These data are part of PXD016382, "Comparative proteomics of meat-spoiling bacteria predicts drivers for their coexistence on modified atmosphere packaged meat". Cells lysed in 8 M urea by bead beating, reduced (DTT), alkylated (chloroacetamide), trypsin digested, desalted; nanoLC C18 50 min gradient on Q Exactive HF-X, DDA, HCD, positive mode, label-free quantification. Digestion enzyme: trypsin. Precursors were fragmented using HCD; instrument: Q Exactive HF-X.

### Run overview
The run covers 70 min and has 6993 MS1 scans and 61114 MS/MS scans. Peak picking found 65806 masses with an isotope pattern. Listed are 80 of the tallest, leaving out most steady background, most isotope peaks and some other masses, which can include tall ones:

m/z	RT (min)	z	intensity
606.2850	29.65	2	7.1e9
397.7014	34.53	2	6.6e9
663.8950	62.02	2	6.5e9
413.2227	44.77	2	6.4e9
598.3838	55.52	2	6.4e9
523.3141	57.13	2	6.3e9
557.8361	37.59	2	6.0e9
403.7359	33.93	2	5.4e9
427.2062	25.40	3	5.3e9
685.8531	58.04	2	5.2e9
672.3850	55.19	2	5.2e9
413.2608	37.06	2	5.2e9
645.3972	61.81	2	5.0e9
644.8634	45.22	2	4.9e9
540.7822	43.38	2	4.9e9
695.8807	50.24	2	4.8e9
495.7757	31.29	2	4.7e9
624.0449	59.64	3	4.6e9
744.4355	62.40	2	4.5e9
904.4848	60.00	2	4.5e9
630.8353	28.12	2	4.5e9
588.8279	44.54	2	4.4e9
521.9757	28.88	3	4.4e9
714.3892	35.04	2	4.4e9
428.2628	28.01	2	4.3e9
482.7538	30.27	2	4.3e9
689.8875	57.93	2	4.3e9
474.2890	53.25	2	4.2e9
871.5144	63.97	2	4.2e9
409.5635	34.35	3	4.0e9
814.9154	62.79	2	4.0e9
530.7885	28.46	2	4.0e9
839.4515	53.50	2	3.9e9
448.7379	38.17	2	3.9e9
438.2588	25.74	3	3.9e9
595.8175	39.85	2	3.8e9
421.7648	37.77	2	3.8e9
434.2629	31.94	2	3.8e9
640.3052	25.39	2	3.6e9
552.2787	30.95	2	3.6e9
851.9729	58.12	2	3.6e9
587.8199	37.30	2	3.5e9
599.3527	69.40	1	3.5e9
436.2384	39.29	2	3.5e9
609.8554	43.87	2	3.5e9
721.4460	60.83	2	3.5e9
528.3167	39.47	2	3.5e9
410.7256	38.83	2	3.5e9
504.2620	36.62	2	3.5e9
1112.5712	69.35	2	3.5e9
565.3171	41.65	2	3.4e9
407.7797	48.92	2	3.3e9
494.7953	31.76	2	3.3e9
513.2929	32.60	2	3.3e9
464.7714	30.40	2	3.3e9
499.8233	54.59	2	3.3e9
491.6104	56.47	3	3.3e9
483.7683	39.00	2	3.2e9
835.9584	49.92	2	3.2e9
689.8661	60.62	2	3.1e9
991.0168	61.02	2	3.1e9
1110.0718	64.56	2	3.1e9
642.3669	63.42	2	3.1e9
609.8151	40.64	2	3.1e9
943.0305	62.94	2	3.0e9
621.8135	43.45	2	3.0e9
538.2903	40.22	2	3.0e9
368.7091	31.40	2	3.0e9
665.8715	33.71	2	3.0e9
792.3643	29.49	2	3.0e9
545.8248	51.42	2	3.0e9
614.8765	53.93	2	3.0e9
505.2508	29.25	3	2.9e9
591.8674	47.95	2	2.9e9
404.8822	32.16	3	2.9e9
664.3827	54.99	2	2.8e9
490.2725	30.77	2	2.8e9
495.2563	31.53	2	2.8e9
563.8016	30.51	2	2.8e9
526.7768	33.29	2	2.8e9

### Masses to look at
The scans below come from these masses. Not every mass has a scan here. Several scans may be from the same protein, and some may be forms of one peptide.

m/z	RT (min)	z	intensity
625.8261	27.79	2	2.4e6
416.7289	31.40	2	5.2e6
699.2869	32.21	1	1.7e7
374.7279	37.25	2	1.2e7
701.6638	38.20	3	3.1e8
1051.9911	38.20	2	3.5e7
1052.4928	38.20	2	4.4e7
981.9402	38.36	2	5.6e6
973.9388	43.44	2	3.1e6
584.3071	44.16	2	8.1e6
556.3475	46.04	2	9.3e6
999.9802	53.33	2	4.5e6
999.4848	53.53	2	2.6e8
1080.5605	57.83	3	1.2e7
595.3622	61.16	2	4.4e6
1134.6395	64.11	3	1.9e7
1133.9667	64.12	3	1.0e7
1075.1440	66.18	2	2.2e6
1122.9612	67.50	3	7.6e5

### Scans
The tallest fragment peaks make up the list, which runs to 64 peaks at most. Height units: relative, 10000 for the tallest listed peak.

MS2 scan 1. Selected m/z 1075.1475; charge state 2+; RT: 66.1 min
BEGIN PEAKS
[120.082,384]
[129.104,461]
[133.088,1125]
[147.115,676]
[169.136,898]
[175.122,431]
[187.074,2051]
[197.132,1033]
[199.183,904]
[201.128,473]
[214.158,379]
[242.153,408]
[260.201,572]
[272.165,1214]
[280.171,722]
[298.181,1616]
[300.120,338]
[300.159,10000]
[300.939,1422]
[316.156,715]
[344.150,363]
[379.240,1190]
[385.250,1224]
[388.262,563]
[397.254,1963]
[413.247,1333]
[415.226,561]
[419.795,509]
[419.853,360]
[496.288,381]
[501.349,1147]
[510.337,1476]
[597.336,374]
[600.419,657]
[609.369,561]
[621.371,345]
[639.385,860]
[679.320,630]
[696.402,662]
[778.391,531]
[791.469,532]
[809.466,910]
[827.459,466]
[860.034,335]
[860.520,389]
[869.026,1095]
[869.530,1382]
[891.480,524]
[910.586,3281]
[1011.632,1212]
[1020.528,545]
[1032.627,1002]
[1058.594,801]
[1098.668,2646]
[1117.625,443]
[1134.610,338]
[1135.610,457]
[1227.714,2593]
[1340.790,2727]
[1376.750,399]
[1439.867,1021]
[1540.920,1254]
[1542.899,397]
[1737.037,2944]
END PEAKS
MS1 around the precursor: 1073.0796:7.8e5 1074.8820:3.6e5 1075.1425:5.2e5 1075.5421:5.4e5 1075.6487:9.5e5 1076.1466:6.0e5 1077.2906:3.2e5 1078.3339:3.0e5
Matched peaks: 147.115 = y1 +K, 260.201 = y2 +L, 388.262 = y3 +Q, 501.349 = y4 +L, 600.419 = y5 +V, 910.586 = y8 +PNV, 1011.632 = y9 +T, 1098.668 = y10 +S, 1227.714 = y11 +E, 1340.790 = y12 +I, 1439.867 = y13 +V, 1540.920 = y14 +T, 1737.037 = y16 +PV, 869.026 = y16^2+, 187.074 = b2 +GE, 300.159 = b3 +L, 413.247 = b4 +I, 609.369 = b6 +PV, 129.104 = y1-H2O, 860.520 = y16-NH3^2+, 272.165 = a3, 385.250 = a4, 169.136 = internal-PV-CO, 197.132 = internal-PV, 201.128 = internal-VT, 214.158 = internal-LQ-CO, 242.153 = internal-LQ, 280.171 = internal-PVT-H2O, 298.181 = internal-PVT, 397.254 = internal-PVTV, 510.337 = internal-PVTVI, 639.385 = internal-PVTVIE, 869.530 = y16^2+ isotope
Leading candidate: GELIPVTVIESTPNVVLQLK, very strong

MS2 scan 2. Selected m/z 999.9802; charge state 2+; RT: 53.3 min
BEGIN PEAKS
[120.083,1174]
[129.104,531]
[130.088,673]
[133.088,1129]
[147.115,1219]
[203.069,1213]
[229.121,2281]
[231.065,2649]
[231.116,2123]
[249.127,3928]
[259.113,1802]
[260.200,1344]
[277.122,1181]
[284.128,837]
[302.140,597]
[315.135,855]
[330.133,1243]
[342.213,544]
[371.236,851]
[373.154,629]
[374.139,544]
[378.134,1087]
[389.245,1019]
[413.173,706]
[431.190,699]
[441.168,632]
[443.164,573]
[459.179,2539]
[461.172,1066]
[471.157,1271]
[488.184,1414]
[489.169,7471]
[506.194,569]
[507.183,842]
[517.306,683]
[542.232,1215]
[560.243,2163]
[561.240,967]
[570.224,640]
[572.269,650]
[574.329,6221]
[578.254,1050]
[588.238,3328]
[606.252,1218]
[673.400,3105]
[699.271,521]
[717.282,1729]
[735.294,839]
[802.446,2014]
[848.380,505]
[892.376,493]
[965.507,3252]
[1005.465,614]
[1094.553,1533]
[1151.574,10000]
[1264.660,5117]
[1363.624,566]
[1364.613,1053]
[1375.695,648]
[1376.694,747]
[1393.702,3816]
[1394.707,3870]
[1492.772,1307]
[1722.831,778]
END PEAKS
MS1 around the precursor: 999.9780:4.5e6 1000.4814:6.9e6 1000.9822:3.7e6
Matched peaks: 147.115 = y1 +K, 260.200 = y2 +I, 389.245 = y3 +E, 517.306 = y4 +Q, 574.329 = y5 +G, 673.400 = y6 +V, 802.446 = y7 +E, 965.507 = y8 +Y, 1094.553 = y9 +E, 1151.574 = y10 +G, 1264.660 = y11 +L, 1393.702 = y12 +E, 1492.772 = y13 +V, 1722.831 = y15 +N[+0.9840]D, 277.122 = b2 +EF, 507.183 = b4 +N[+0.9840]D, 606.252 = b5 +V, 735.294 = b6 +E, 848.380 = b7 +L, 129.104 = y1-H2O, 130.088 = y1-NH3, 371.236 = y3-H2O, 1375.695 = y12-H2O, 259.113 = b2-H2O, 374.139 = b3-H2O, 489.169 = b4-H2O, 588.238 = b5-H2O, 717.282 = b6-H2O, 249.127 = a2, 578.254 = a5, 203.069 = internal-N[+0.9840]D-CO, 229.121 = internal-VE, 231.065 = internal-N[+0.9840]D, 315.135 = internal-GQE, 330.133 = internal-N[+0.9840]DV, 378.134 = internal-FN[+0.9840]D, 459.179 = internal-N[+0.9840]DVE, 120.083 = immonium F, 1376.694 = y12-H2O isotope, 1394.707 = y12 isotope
Leading candidate: EFN[+0.9840]DVELGEYEVGQEIK, strong

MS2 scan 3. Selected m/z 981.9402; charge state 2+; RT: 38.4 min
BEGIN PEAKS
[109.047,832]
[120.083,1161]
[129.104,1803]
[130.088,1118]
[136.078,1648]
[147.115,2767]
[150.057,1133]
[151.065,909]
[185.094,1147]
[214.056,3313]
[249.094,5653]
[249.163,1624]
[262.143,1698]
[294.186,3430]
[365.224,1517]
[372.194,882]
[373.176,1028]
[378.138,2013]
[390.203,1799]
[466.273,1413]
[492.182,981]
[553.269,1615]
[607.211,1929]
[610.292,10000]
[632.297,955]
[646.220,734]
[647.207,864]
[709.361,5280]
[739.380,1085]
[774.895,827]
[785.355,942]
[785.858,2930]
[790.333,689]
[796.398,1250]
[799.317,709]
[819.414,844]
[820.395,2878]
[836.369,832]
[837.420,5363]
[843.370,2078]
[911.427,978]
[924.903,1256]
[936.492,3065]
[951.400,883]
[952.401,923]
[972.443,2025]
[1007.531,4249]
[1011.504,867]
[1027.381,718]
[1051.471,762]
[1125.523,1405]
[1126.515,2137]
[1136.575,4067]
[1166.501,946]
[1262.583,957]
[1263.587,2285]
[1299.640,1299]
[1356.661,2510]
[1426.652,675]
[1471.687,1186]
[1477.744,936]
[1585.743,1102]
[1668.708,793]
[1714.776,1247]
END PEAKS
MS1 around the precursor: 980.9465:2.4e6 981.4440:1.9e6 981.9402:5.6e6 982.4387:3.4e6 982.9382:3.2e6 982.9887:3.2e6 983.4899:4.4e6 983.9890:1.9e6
Matched peaks: 147.115 = y1 +K, 262.143 = y2 +D, 390.203 = y3 +Q, 553.269 = y4 +Y, 610.292 = y5 +G, 709.361 = y6 +V, 837.420 = y7 +Q, 936.492 = y8 +V, 1007.531 = y9 +A, 1136.575 = y10 +E, 1299.640 = y11 +Y, 1356.661 = y12 +G, 1471.687 = y13 +D, 1585.743 = y14 +N, 1714.776 = y15 +E, 249.094 = b2 +TM[+15.9949], 378.138 = b3 +E, 492.182 = b4 +N, 607.211 = b5 +D, 1027.381 = b9, 129.104 = y1-H2O, 130.088 = y1-NH3, 372.194 = y3-H2O, 373.176 = y3-NH3, 819.414 = y7-H2O, 820.395 = y7-NH3, 185.094 = b2-CH4SO, 646.220 = b6-H2O, 647.207 = b6-NH3, 136.078 = immonium Y
Leading candidate: TM[+15.9949]ENDGYEAVQVGYQDK, very strong

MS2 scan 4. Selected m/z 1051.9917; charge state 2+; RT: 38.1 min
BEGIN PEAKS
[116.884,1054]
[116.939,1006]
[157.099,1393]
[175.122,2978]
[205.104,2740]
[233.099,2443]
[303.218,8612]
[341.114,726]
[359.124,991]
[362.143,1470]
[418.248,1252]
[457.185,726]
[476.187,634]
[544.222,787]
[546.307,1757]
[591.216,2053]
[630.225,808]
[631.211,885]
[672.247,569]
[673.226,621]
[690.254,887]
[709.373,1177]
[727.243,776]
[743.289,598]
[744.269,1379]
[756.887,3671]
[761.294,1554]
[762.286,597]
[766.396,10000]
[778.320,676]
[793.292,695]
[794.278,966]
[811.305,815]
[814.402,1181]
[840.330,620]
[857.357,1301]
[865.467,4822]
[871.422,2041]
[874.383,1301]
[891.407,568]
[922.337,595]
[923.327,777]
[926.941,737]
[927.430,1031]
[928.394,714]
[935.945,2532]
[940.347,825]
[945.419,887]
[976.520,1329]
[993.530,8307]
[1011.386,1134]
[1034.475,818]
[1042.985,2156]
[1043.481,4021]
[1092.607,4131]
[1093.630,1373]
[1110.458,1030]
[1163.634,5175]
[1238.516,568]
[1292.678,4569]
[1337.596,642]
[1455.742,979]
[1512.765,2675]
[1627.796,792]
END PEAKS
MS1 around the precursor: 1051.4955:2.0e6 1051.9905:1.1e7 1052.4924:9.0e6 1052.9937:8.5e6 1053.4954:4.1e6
Matched peaks: 175.122 = y1 +R, 303.218 = y2 +K, 418.248 = y3 +D, 546.307 = y4 +Q, 709.373 = y5 +Y, 766.396 = y6 +G, 865.467 = y7 +V, 993.530 = y8 +Q, 1163.634 = y10 +AV, 1292.678 = y11 +E, 1455.742 = y12 +Y, 1512.765 = y13 +G, 756.887 = y13^2+, 1627.796 = y14 +D, 814.402 = y14^2+, 871.422 = y15^2+ +N, 935.945 = y16^2+ +E, 233.099 = b2 +TM, 362.143 = b3 +E, 476.187 = b4 +N, 591.216 = b5 +D, 811.305 = b7 +GY, 940.347 = b8 +E, 1011.386 = b9 +A, 1110.458 = b10 +V, 1238.516 = b11 +Q, 1337.596 = b12 +V, 926.941 = y16-H2O^2+, 927.430 = y16-NH3^2+, 630.225 = b6-H2O, 631.211 = b6-NH3, 793.292 = b7-H2O, 794.278 = b7-NH3, 922.337 = b8-H2O, 923.327 = b8-NH3, 205.104 = a2, 1042.985 = precursor-H2O^2+, 1043.481 = precursor-NH3^2+, 157.099 = internal-VG, 341.114 = internal-END-H2O, 359.124 = internal-END
Leading candidate: TMENDGYEAVQVGYQDKR, very strong

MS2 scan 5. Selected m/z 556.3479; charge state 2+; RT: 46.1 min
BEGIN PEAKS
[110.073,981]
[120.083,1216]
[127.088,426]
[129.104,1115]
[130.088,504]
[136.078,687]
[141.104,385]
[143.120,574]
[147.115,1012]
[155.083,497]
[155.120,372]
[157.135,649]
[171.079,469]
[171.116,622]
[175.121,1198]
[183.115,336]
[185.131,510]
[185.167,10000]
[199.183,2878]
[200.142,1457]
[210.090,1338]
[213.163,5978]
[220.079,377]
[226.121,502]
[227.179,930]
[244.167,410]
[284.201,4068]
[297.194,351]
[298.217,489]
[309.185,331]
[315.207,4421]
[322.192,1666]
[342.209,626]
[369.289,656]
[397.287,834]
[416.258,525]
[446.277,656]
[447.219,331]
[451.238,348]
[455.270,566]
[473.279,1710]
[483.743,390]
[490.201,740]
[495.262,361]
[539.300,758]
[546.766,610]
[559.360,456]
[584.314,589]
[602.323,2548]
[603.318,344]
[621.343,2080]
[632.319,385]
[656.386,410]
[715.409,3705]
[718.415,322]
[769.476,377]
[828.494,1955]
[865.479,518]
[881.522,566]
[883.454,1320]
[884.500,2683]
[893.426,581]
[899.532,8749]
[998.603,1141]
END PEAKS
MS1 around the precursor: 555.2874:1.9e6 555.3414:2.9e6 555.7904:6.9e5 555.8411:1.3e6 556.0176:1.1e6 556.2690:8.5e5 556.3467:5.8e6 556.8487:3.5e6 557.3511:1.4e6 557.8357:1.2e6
Matched peaks: 147.115 = y1 +K, 315.207 = y3 +PA, 416.258 = y4 +T, 473.279 = y5 +G, 602.323 = y6 +E, 715.409 = y7 +L, 828.494 = y8 +L, 899.532 = y9 +A, 998.603 = y10 +V, 213.163 = b2 +IV, 284.201 = b3 +A, 397.287 = b4 +L, 129.104 = y1-H2O, 130.088 = y1-NH3, 200.142 = y2-H2O, 297.194 = y3-H2O, 455.270 = y5-H2O, 584.314 = y6-H2O, 881.522 = y9-H2O, 185.167 = a2, 369.289 = a4, 143.120 = internal-VA-CO, 157.135 = internal-AL-CO, 171.116 = internal-VA, 185.131 = internal-AL, 199.183 = internal-LL-CO, 227.179 = internal-LL, 298.217 = internal-ALL
Leading candidate: IVALLEGTPAK, very strong

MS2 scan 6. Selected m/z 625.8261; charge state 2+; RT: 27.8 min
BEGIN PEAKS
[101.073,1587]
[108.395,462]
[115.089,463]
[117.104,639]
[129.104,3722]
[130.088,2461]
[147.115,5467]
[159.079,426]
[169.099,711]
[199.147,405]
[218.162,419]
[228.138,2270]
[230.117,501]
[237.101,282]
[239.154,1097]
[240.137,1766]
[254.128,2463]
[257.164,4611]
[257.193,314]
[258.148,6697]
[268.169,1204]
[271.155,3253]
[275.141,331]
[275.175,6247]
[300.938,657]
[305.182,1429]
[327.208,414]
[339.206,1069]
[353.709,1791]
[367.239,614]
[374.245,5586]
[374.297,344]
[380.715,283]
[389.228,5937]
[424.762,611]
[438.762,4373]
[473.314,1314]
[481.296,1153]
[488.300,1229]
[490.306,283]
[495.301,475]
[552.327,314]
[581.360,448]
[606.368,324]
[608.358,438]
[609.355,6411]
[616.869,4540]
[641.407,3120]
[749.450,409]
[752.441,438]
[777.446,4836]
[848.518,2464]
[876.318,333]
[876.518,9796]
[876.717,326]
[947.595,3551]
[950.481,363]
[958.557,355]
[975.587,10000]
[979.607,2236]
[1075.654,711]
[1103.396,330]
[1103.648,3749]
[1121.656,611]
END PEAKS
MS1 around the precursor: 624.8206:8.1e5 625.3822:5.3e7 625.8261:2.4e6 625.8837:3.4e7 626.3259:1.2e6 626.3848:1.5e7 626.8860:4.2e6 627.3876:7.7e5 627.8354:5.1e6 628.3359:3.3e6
Matched peaks: no ion series assigned
Leading candidate: none found

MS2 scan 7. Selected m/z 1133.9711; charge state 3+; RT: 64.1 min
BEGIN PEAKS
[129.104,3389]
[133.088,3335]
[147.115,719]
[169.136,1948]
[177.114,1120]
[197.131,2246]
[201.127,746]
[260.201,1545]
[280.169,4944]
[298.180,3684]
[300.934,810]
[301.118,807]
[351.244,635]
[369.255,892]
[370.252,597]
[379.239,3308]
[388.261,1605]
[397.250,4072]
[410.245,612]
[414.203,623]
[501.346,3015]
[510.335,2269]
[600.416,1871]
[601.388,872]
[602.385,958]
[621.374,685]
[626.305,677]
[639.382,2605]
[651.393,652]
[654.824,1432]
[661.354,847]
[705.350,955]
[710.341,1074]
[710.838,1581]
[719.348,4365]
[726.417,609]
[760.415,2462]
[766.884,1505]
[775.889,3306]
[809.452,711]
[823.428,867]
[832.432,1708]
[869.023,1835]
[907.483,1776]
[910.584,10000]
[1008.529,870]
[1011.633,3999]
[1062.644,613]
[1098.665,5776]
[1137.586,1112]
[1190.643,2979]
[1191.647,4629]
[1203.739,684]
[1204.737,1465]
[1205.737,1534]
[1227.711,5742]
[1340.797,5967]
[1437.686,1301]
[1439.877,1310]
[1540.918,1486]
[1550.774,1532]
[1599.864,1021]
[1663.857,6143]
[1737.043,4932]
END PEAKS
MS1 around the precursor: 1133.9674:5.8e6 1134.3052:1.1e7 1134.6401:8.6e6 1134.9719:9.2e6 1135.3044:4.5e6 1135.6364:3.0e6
Compared with scan 1, the neutral mass is about 1250.61 Da heavier. The peaks in common include scan 1's y9, y10, y11, y12, y13, y14, y16 and y16^2+. Shifted by that mass: that scan's b2 to 1437.686 (b13 here), b3 to 1550.774 (b14 here), b4 to 1663.857 (b15 here).
Matched peaks: 147.115 = y1 +K, 260.201 = y2 +L, 388.261 = y3 +Q, 501.346 = y4 +L, 600.416 = y5 +V, 910.584 = y8 +PNV, 1011.633 = y9 +T, 1098.665 = y10 +S, 1227.711 = y11 +E, 1340.797 = y12 +I, 1439.877 = y13 +V, 1540.918 = y14 +T, 1737.043 = y16 +PV, 869.023 = y16^2+, 760.415 = b7, 907.483 = b8 +F, 1008.529 = b9 +T, 1137.586 = b10 +E, 654.824 = b12^2+ +NG, 1437.686 = b13 +E, 719.348 = b13^2+, 1550.774 = b14 +L, 775.889 = b14^2+, 1663.857 = b15 +I, 832.432 = b15^2+, 129.104 = y1-H2O, 370.252 = y3-H2O, 710.341 = b13-H2O^2+, 710.838 = b13-NH3^2+, 766.884 = b14-H2O^2+, 1599.864 = b15-CH4SO, 823.428 = b15-H2O^2+, 169.136 = internal-PV-CO, 197.131 = internal-PV, 201.127 = internal-VT, 280.169 = internal-PVT-H2O, 298.180 = internal-PVT, 301.118 = internal-ENG, 397.250 = internal-PVTV, 410.245 = internal-PNVV, 414.203 = internal-NGEL, 510.335 = internal-PVTVI, 639.382 = internal-PVTVIE, 651.393 = internal-PNVVLQ
Leading candidate: KVGM[+15.9949]TQVFTENGELIPVTVIESTPNVVLQLK, very strong

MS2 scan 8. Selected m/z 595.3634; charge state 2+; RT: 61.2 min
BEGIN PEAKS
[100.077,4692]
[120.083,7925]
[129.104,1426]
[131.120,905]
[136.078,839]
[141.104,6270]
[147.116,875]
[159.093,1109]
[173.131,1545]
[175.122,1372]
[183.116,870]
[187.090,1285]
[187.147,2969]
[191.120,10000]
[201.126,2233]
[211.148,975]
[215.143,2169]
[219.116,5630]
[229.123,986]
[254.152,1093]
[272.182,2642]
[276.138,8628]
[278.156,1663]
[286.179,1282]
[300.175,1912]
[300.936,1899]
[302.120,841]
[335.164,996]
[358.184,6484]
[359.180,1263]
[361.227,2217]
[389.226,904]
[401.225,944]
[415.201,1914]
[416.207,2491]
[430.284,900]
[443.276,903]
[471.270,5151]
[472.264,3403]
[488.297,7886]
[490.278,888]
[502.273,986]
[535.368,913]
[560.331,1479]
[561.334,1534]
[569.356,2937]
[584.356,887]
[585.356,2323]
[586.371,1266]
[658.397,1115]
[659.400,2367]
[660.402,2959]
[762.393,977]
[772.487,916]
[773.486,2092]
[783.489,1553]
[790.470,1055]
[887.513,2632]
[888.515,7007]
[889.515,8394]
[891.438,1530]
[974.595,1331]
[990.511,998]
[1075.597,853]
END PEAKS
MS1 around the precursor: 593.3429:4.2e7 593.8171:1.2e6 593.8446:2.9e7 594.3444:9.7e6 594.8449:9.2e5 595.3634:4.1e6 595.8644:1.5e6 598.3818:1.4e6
Matched peaks: no ion series assigned
Leading candidate: unidentified

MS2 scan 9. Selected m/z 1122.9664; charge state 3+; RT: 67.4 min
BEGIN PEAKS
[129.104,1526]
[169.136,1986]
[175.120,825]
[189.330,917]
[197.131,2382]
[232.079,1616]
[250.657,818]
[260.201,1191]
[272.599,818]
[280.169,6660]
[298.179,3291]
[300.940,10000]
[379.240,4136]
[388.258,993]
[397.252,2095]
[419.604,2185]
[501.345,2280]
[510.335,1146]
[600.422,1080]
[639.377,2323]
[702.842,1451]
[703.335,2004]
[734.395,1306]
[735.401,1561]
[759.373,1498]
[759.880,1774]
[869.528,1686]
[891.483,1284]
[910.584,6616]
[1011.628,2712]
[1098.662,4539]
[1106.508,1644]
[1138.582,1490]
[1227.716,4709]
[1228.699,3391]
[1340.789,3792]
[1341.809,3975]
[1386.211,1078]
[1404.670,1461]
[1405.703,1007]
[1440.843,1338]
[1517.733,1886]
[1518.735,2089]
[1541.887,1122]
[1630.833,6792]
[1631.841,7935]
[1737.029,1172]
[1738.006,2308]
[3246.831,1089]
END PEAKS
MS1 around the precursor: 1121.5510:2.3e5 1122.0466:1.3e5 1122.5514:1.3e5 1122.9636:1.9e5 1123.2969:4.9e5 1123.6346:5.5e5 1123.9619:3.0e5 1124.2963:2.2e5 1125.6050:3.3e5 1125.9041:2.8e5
Matched peaks: 260.201 = y2 +LK, 388.258 = y3 +Q, 501.345 = y4 +L, 600.422 = y5 +V, 910.584 = y8 +PNV, 1011.628 = y9 +T, 1098.662 = y10 +S, 1227.716 = y11 +E, 1340.789 = y12 +I, 1737.029 = y16, 891.483 = b8, 1404.670 = b13, 702.842 = b13^2+, 1517.733 = b14 +L, 759.373 = b14^2+, 1630.833 = b15 +I, 129.104 = y1-H2O, 280.169 = internal-PVT-H2O, 298.179 = internal-PVT, 510.335 = internal-PVTVI, 639.377 = internal-PVTVIE, 759.880 = b14^2+ isotope, 1518.735 = b14 isotope, 1631.841 = b15 isotope
Leading candidate: KVGMTQVFTEN[-17.0265]GELIPVTVIESTPNVVLQLK, very weak

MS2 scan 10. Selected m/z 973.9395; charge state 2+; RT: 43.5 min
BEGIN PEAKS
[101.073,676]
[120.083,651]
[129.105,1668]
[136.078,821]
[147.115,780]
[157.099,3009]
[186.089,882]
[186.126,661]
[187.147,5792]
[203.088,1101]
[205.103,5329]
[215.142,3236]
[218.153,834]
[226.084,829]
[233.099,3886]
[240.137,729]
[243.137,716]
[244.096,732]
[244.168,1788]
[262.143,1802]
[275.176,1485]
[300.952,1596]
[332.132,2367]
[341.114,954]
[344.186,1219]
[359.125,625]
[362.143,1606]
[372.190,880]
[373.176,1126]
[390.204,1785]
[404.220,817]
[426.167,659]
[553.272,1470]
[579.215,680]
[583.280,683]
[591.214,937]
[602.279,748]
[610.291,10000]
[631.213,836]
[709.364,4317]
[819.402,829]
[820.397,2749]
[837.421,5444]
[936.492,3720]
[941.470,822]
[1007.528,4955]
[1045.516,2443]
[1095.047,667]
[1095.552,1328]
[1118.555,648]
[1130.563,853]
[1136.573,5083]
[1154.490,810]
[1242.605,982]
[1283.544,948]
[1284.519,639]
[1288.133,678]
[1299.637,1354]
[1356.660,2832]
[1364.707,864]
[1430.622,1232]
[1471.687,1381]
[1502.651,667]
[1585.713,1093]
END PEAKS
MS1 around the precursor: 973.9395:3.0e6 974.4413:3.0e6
Against scan 3, this peptide measures about 16.00 Da lighter. Recurring here: scan 3's y6, y7, y8, y9, y10, y11, y12 and y13. Moved by the same mass: scan 3's b2 to 233.099, b3 to 362.143, b5 to 591.214.
Matched peaks: 147.115 = y1 +K, 262.143 = y2 +D, 390.204 = y3 +Q, 553.272 = y4 +Y, 610.291 = y5 +G, 709.364 = y6 +V, 837.421 = y7 +Q, 936.492 = y8 +V, 1007.528 = y9 +A, 1136.573 = y10 +E, 1299.637 = y11 +Y, 1356.660 = y12 +G, 1471.687 = y13 +D, 233.099 = b2 +TM, 362.143 = b3 +E, 591.214 = b5 +ND, 129.105 = y1-H2O, 372.190 = y3-H2O, 373.176 = y3-NH3, 820.397 = y7-NH3, 1118.555 = y10-H2O, 631.213 = b6-NH3, 205.103 = a2, 157.099 = internal-VG, 226.084 = internal-EN-H2O, 244.096 = internal-EN, 341.114 = internal-END-H2O, 359.125 = internal-END, 101.073 = immonium Q, 136.078 = immonium Y
Leading candidate: TMENDGYEAVQVGYQDK, very strong

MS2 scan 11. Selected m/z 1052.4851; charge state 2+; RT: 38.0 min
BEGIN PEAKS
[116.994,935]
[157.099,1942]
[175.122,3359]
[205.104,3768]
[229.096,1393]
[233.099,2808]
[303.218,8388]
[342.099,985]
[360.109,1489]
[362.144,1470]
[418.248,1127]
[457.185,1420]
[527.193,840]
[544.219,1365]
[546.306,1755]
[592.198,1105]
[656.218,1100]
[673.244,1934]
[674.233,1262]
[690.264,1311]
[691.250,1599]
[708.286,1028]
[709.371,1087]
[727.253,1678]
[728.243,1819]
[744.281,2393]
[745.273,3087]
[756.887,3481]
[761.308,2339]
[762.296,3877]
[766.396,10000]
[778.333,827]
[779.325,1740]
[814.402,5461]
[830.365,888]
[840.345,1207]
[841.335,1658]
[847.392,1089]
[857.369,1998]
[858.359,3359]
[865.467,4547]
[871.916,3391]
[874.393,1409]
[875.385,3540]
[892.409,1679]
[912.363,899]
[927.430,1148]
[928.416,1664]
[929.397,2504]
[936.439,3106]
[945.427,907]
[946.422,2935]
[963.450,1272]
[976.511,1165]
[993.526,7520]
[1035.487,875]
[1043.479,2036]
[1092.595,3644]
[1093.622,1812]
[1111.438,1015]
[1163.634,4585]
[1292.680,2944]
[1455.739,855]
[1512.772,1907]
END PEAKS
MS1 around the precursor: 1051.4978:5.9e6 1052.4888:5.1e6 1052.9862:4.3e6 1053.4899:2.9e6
Relative to scan 4, this peptide measures about 0.99 Da heavier. Shared peaks include scan 4's y7, y8, y10, y11, y12, y13, y13^2+ and y14^2+. Shifted by that mass, divided by the ion's charge: that scan's b5 to 592.198, b10 to 1111.438, y15^2+ to 871.916, y16^2+ to 936.439.
Matched peaks: 175.122 = y1 +R, 303.218 = y2 +K, 418.248 = y3 +D, 546.306 = y4 +Q, 709.371 = y5 +Y, 766.396 = y6 +G, 865.467 = y7 +V, 993.526 = y8 +Q, 1092.595 = y9 +V, 1163.634 = y10 +A, 1292.680 = y11 +E, 1455.739 = y12 +Y, 1512.772 = y13 +G, 756.887 = y13^2+, 814.402 = y14^2+ +D, 871.916 = y15^2+ +N[+0.9840], 936.439 = y16^2+ +E, 233.099 = b2 +TM, 362.144 = b3 +E, 592.198 = b5 +N[+0.9840]D, 1111.438 = b10, 927.430 = y16-H2O^2+, 205.104 = a2, 1043.479 = precursor-H2O^2+, 157.099 = internal-VG, 342.099 = internal-EN[+0.9840]D-H2O, 360.109 = internal-EN[+0.9840]D
Leading candidate: TMEN[+0.9840]DGYEAVQVGYQDKR, very strong

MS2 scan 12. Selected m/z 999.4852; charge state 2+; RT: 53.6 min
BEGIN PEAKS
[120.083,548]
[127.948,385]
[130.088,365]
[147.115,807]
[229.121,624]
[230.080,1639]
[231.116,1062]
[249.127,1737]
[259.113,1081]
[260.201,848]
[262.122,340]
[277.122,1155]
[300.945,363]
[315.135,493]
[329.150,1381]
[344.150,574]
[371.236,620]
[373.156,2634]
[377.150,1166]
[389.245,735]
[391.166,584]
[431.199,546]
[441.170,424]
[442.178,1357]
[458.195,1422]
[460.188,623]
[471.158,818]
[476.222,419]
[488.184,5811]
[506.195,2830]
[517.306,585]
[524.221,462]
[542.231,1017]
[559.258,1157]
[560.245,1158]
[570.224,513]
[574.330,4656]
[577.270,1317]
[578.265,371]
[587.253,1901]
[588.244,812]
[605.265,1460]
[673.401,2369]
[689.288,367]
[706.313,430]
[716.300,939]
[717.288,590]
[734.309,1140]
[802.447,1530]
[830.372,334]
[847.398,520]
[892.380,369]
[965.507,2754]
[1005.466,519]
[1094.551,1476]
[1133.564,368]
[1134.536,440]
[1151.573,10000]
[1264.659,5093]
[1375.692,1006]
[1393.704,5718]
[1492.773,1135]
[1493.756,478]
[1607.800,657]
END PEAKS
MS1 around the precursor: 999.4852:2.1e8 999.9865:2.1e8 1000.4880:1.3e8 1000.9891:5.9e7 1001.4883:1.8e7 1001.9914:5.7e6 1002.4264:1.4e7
Relative to scan 2, the neutral mass is about 0.99 Da lighter. Recurring here: scan 2's y6, y7, y8, y9, y10, y11, y12 and y13. Moved by the same mass: scan 2's b4 to 506.195, b5 to 605.265, b6 to 734.309, b7 to 847.398.
Matched peaks: 147.115 = y1 +K, 260.201 = y2 +I, 389.245 = y3 +E, 517.306 = y4 +Q, 574.330 = y5 +G, 673.401 = y6 +V, 802.447 = y7 +E, 965.507 = y8 +Y, 1094.551 = y9 +E, 1151.573 = y10 +G, 1264.659 = y11 +L, 1393.704 = y12 +E, 1492.773 = y13 +V, 1607.800 = y14 +D, 277.122 = b2 +EF, 391.166 = b3 +N, 506.195 = b4 +D, 605.265 = b5 +V, 734.309 = b6 +E, 847.398 = b7 +L, 130.088 = y1-NH3, 371.236 = y3-H2O, 1133.564 = y10-H2O, 1375.692 = y12-H2O, 259.113 = b2-H2O, 373.156 = b3-H2O, 488.184 = b4-H2O, 587.253 = b5-H2O, 588.244 = b5-NH3, 716.300 = b6-H2O, 717.288 = b6-NH3, 830.372 = b7-NH3, 249.127 = a2, 577.270 = a5, 706.313 = a6, 229.121 = internal-VE, 230.080 = internal-ND, 262.122 = internal-FN, 315.135 = internal-GQE, 329.150 = internal-NDV, 344.150 = internal-DVE, 377.150 = internal-FND, 458.195 = internal-NDVE, 476.222 = internal-FNDV, 120.083 = immonium F
Leading candidate: EFNDVELGEYEVGQEIK, very strong

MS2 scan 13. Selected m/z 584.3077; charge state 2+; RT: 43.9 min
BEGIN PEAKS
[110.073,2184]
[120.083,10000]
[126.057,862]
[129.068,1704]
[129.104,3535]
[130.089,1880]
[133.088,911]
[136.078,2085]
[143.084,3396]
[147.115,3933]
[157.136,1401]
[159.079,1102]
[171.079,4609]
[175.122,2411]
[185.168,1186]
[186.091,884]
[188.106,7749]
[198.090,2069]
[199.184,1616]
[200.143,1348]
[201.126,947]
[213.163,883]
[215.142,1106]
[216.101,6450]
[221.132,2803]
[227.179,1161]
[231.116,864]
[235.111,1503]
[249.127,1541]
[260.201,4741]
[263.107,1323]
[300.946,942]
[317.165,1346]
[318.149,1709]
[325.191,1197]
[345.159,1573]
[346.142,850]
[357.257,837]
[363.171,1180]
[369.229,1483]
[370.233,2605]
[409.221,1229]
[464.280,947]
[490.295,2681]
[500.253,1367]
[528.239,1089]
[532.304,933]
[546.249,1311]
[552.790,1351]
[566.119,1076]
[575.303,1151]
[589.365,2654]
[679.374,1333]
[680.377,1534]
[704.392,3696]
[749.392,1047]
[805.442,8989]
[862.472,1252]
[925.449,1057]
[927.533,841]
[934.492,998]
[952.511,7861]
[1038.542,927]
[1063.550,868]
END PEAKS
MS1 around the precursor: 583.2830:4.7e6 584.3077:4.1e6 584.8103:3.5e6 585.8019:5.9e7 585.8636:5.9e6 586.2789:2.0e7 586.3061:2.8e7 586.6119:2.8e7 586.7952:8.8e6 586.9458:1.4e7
Matched peaks: 147.115 = y1 +K, 260.201 = y2 +I, 490.295 = y4 +TE, 589.365 = y5 +V, 704.392 = y6 +D, 805.442 = y7 +T, 952.511 = y8 +F, 216.101 = b2 +NT, 363.171 = b3 +F, 129.104 = y1-H2O, 130.089 = y1-NH3, 198.090 = b2-H2O, 345.159 = b3-H2O, 346.142 = b3-NH3, 188.106 = a2, 575.303 = precursor-H2O^2+, 201.126 = internal-VT, 221.132 = internal-TF-CO, 231.116 = internal-TF-H2O, 249.127 = internal-TF, 120.083 = immonium F
Leading candidate: NTFTDVTEIK, very strong

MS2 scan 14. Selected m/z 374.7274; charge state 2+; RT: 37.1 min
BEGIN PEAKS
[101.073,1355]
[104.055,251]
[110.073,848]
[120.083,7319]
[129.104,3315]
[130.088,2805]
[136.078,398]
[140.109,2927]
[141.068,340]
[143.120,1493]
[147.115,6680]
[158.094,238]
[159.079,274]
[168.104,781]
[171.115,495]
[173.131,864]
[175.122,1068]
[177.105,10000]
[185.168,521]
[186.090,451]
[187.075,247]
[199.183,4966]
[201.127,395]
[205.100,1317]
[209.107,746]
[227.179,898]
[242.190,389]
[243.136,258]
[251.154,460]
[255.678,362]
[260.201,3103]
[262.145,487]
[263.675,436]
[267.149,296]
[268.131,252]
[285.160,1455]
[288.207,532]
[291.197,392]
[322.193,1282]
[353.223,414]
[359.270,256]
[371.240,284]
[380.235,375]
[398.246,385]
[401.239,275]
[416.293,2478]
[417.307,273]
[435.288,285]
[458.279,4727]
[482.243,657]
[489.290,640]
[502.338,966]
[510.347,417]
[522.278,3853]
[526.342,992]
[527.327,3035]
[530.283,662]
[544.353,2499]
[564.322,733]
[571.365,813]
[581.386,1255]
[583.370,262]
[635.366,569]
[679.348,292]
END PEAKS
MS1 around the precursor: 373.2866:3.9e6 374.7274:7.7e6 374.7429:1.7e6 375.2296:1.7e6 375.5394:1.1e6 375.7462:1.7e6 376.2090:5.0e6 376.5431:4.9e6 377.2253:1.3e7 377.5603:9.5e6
Matched peaks: 147.115 = y1 +K, 260.201 = y2 +I, 359.270 = y3 +V, 416.293 = y4 +G, 544.353 = y5 +Q, 205.100 = b2 +GF, 129.104 = y1-H2O, 130.088 = y1-NH3, 242.190 = y2-H2O, 527.327 = y5-NH3, 177.105 = a2, 158.094 = internal-QG-CO, 186.090 = internal-QG, 285.160 = internal-QGV, 398.246 = internal-QGVI, 101.073 = immonium Q, 120.083 = immonium F
Leading candidate: GFQGVIK, very strong

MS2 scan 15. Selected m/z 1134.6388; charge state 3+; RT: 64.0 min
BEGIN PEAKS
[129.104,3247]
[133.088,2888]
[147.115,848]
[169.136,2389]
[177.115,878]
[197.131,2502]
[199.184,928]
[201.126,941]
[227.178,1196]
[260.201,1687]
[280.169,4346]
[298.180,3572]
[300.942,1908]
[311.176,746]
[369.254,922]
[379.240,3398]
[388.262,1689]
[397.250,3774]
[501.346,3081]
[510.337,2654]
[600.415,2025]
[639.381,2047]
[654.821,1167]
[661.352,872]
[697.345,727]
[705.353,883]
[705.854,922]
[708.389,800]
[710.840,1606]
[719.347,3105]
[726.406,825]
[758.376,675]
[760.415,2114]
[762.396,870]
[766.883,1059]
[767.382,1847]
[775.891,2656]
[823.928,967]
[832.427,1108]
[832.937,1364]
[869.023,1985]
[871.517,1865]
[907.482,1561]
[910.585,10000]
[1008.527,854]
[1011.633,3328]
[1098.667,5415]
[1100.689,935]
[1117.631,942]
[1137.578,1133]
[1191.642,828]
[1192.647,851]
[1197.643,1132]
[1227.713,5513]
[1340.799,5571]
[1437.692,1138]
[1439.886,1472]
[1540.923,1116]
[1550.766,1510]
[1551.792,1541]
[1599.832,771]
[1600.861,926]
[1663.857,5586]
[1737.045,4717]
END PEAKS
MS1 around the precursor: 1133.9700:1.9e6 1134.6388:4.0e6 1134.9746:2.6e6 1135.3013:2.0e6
Matched peaks: 147.115 = y1 +K, 260.201 = y2 +L, 388.262 = y3 +Q, 501.346 = y4 +L, 600.415 = y5 +V, 910.585 = y8 +PNV, 1011.633 = y9 +T, 1098.667 = y10 +S, 1227.713 = y11 +E, 1340.799 = y12 +I, 1540.923 = y14 +TV, 1737.045 = y16 +PV, 869.023 = y16^2+, 760.415 = b7, 907.482 = b8 +F, 1008.527 = b9 +T, 1137.578 = b10 +E, 654.821 = b12^2+ +NG, 1437.692 = b13 +E, 719.347 = b13^2+, 1550.766 = b14 +L, 775.891 = b14^2+, 1663.857 = b15 +I, 832.427 = b15^2+, 129.104 = y1-H2O, 710.840 = b13-NH3^2+, 766.883 = b14-H2O^2+, 767.382 = b14-NH3^2+, 823.928 = b15-NH3^2+, 169.136 = internal-PV-CO, 197.131 = internal-PV, 199.184 = internal-LI-CO, 201.126 = internal-VT, 227.178 = internal-LI, 280.169 = internal-PVT-H2O, 298.180 = internal-PVT, 311.176 = internal-PNV, 397.250 = internal-PVTV, 510.337 = internal-PVTVI, 639.381 = internal-PVTVIE
Leading candidate: KVGM[+15.9949]TQVFTENGELIPVTVIESTPNVVLQLK via the M+2 peak, very strong

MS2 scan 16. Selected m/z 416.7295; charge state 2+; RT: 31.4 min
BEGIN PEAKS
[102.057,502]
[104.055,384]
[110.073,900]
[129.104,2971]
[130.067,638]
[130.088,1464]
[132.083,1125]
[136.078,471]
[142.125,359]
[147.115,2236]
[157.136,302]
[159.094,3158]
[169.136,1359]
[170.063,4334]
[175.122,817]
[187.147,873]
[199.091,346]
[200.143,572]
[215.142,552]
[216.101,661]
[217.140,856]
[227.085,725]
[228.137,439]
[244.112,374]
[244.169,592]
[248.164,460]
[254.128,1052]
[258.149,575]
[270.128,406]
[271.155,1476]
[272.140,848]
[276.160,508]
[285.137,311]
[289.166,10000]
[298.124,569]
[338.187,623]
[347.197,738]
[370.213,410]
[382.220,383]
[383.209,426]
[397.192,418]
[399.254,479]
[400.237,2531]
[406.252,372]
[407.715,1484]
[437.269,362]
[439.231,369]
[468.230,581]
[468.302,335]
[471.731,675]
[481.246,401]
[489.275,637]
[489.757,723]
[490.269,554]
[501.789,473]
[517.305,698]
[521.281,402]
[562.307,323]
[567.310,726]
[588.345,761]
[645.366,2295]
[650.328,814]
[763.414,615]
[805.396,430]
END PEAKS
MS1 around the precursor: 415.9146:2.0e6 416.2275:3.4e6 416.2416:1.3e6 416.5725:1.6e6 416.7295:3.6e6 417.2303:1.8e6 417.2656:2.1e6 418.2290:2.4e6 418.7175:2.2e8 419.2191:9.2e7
Matched peaks: 147.115 = y1 +K, 276.160 = y2 +E, 347.197 = y3 +A, 517.305 = y5 +VA, 588.345 = y6 +A, 645.366 = y7 +G, 244.112 = b2 +WG, 129.104 = y1-H2O, 130.088 = y1-NH3, 258.149 = y2-H2O, 407.715 = precursor-NH3^2+, 228.137 = internal-GAV, 102.057 = immonium E, 159.094 = immonium W
Leading candidate: WGAVAAEK via the M+1 peak, very strong

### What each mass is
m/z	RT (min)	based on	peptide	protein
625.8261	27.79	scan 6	not assigned	-
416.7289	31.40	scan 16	WGAVAAEK via the M+1 peak	LacI family transcriptional regulator (A0A2R8A4H9)
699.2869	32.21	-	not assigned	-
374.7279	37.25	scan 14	GFQGVIK	rplC
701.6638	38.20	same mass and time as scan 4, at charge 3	TMENDGYEAVQVGYQDKR	rplC
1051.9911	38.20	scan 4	TMENDGYEAVQVGYQDKR	rplC
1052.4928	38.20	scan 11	TMEN[+0.9840]DGYEAVQVGYQDKR	rplC
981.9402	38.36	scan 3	TM[+15.9949]ENDGYEAVQVGYQDK	rplC
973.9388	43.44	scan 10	TMENDGYEAVQVGYQDK	rplC
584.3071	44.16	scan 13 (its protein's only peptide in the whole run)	NTFTDVTEIK	DUF1433 domain-containing protein (A0A7Z8D0X6) (rests on one peptide)
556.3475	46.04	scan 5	IVALLEGTPAK	LacI family transcriptional regulator (A0A2R8A4H9)
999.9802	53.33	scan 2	EFN[+0.9840]DVELGEYEVGQEIK	rplC
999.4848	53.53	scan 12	EFNDVELGEYEVGQEIK	rplC
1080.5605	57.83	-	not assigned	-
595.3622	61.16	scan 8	not assigned	-
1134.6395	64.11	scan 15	KVGM[+15.9949]TQVFTENGELIPVTVIESTPNVVLQLK via the M+2 peak	rplC
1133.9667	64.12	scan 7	KVGM[+15.9949]TQVFTENGELIPVTVIESTPNVVLQLK	rplC
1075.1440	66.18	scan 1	GELIPVTVIESTPNVVLQLK	rplC
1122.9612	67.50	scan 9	KVGMTQVFTEN[-17.0265]GELIPVTVIESTPNVVLQLK (only a guess)	rplC, if the peptide is right

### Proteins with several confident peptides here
- Scans 1, 2, 3, 4, 7, 10, 11, 12, 14 and 15: 6 peptides of Large ribosomal subunit protein uL3 (rplC, A0A2R7ZTX4). These scans cover residues 9-57, 82-98 and 118-124 of its 211 residues. Scan 9 may belong here too.
- Scans 5 and 16: 2 peptides of LacI family transcriptional regulator (CKN69_05150, A0A2R8A4H9). These scans cover residues 286-304 of its 323 residues.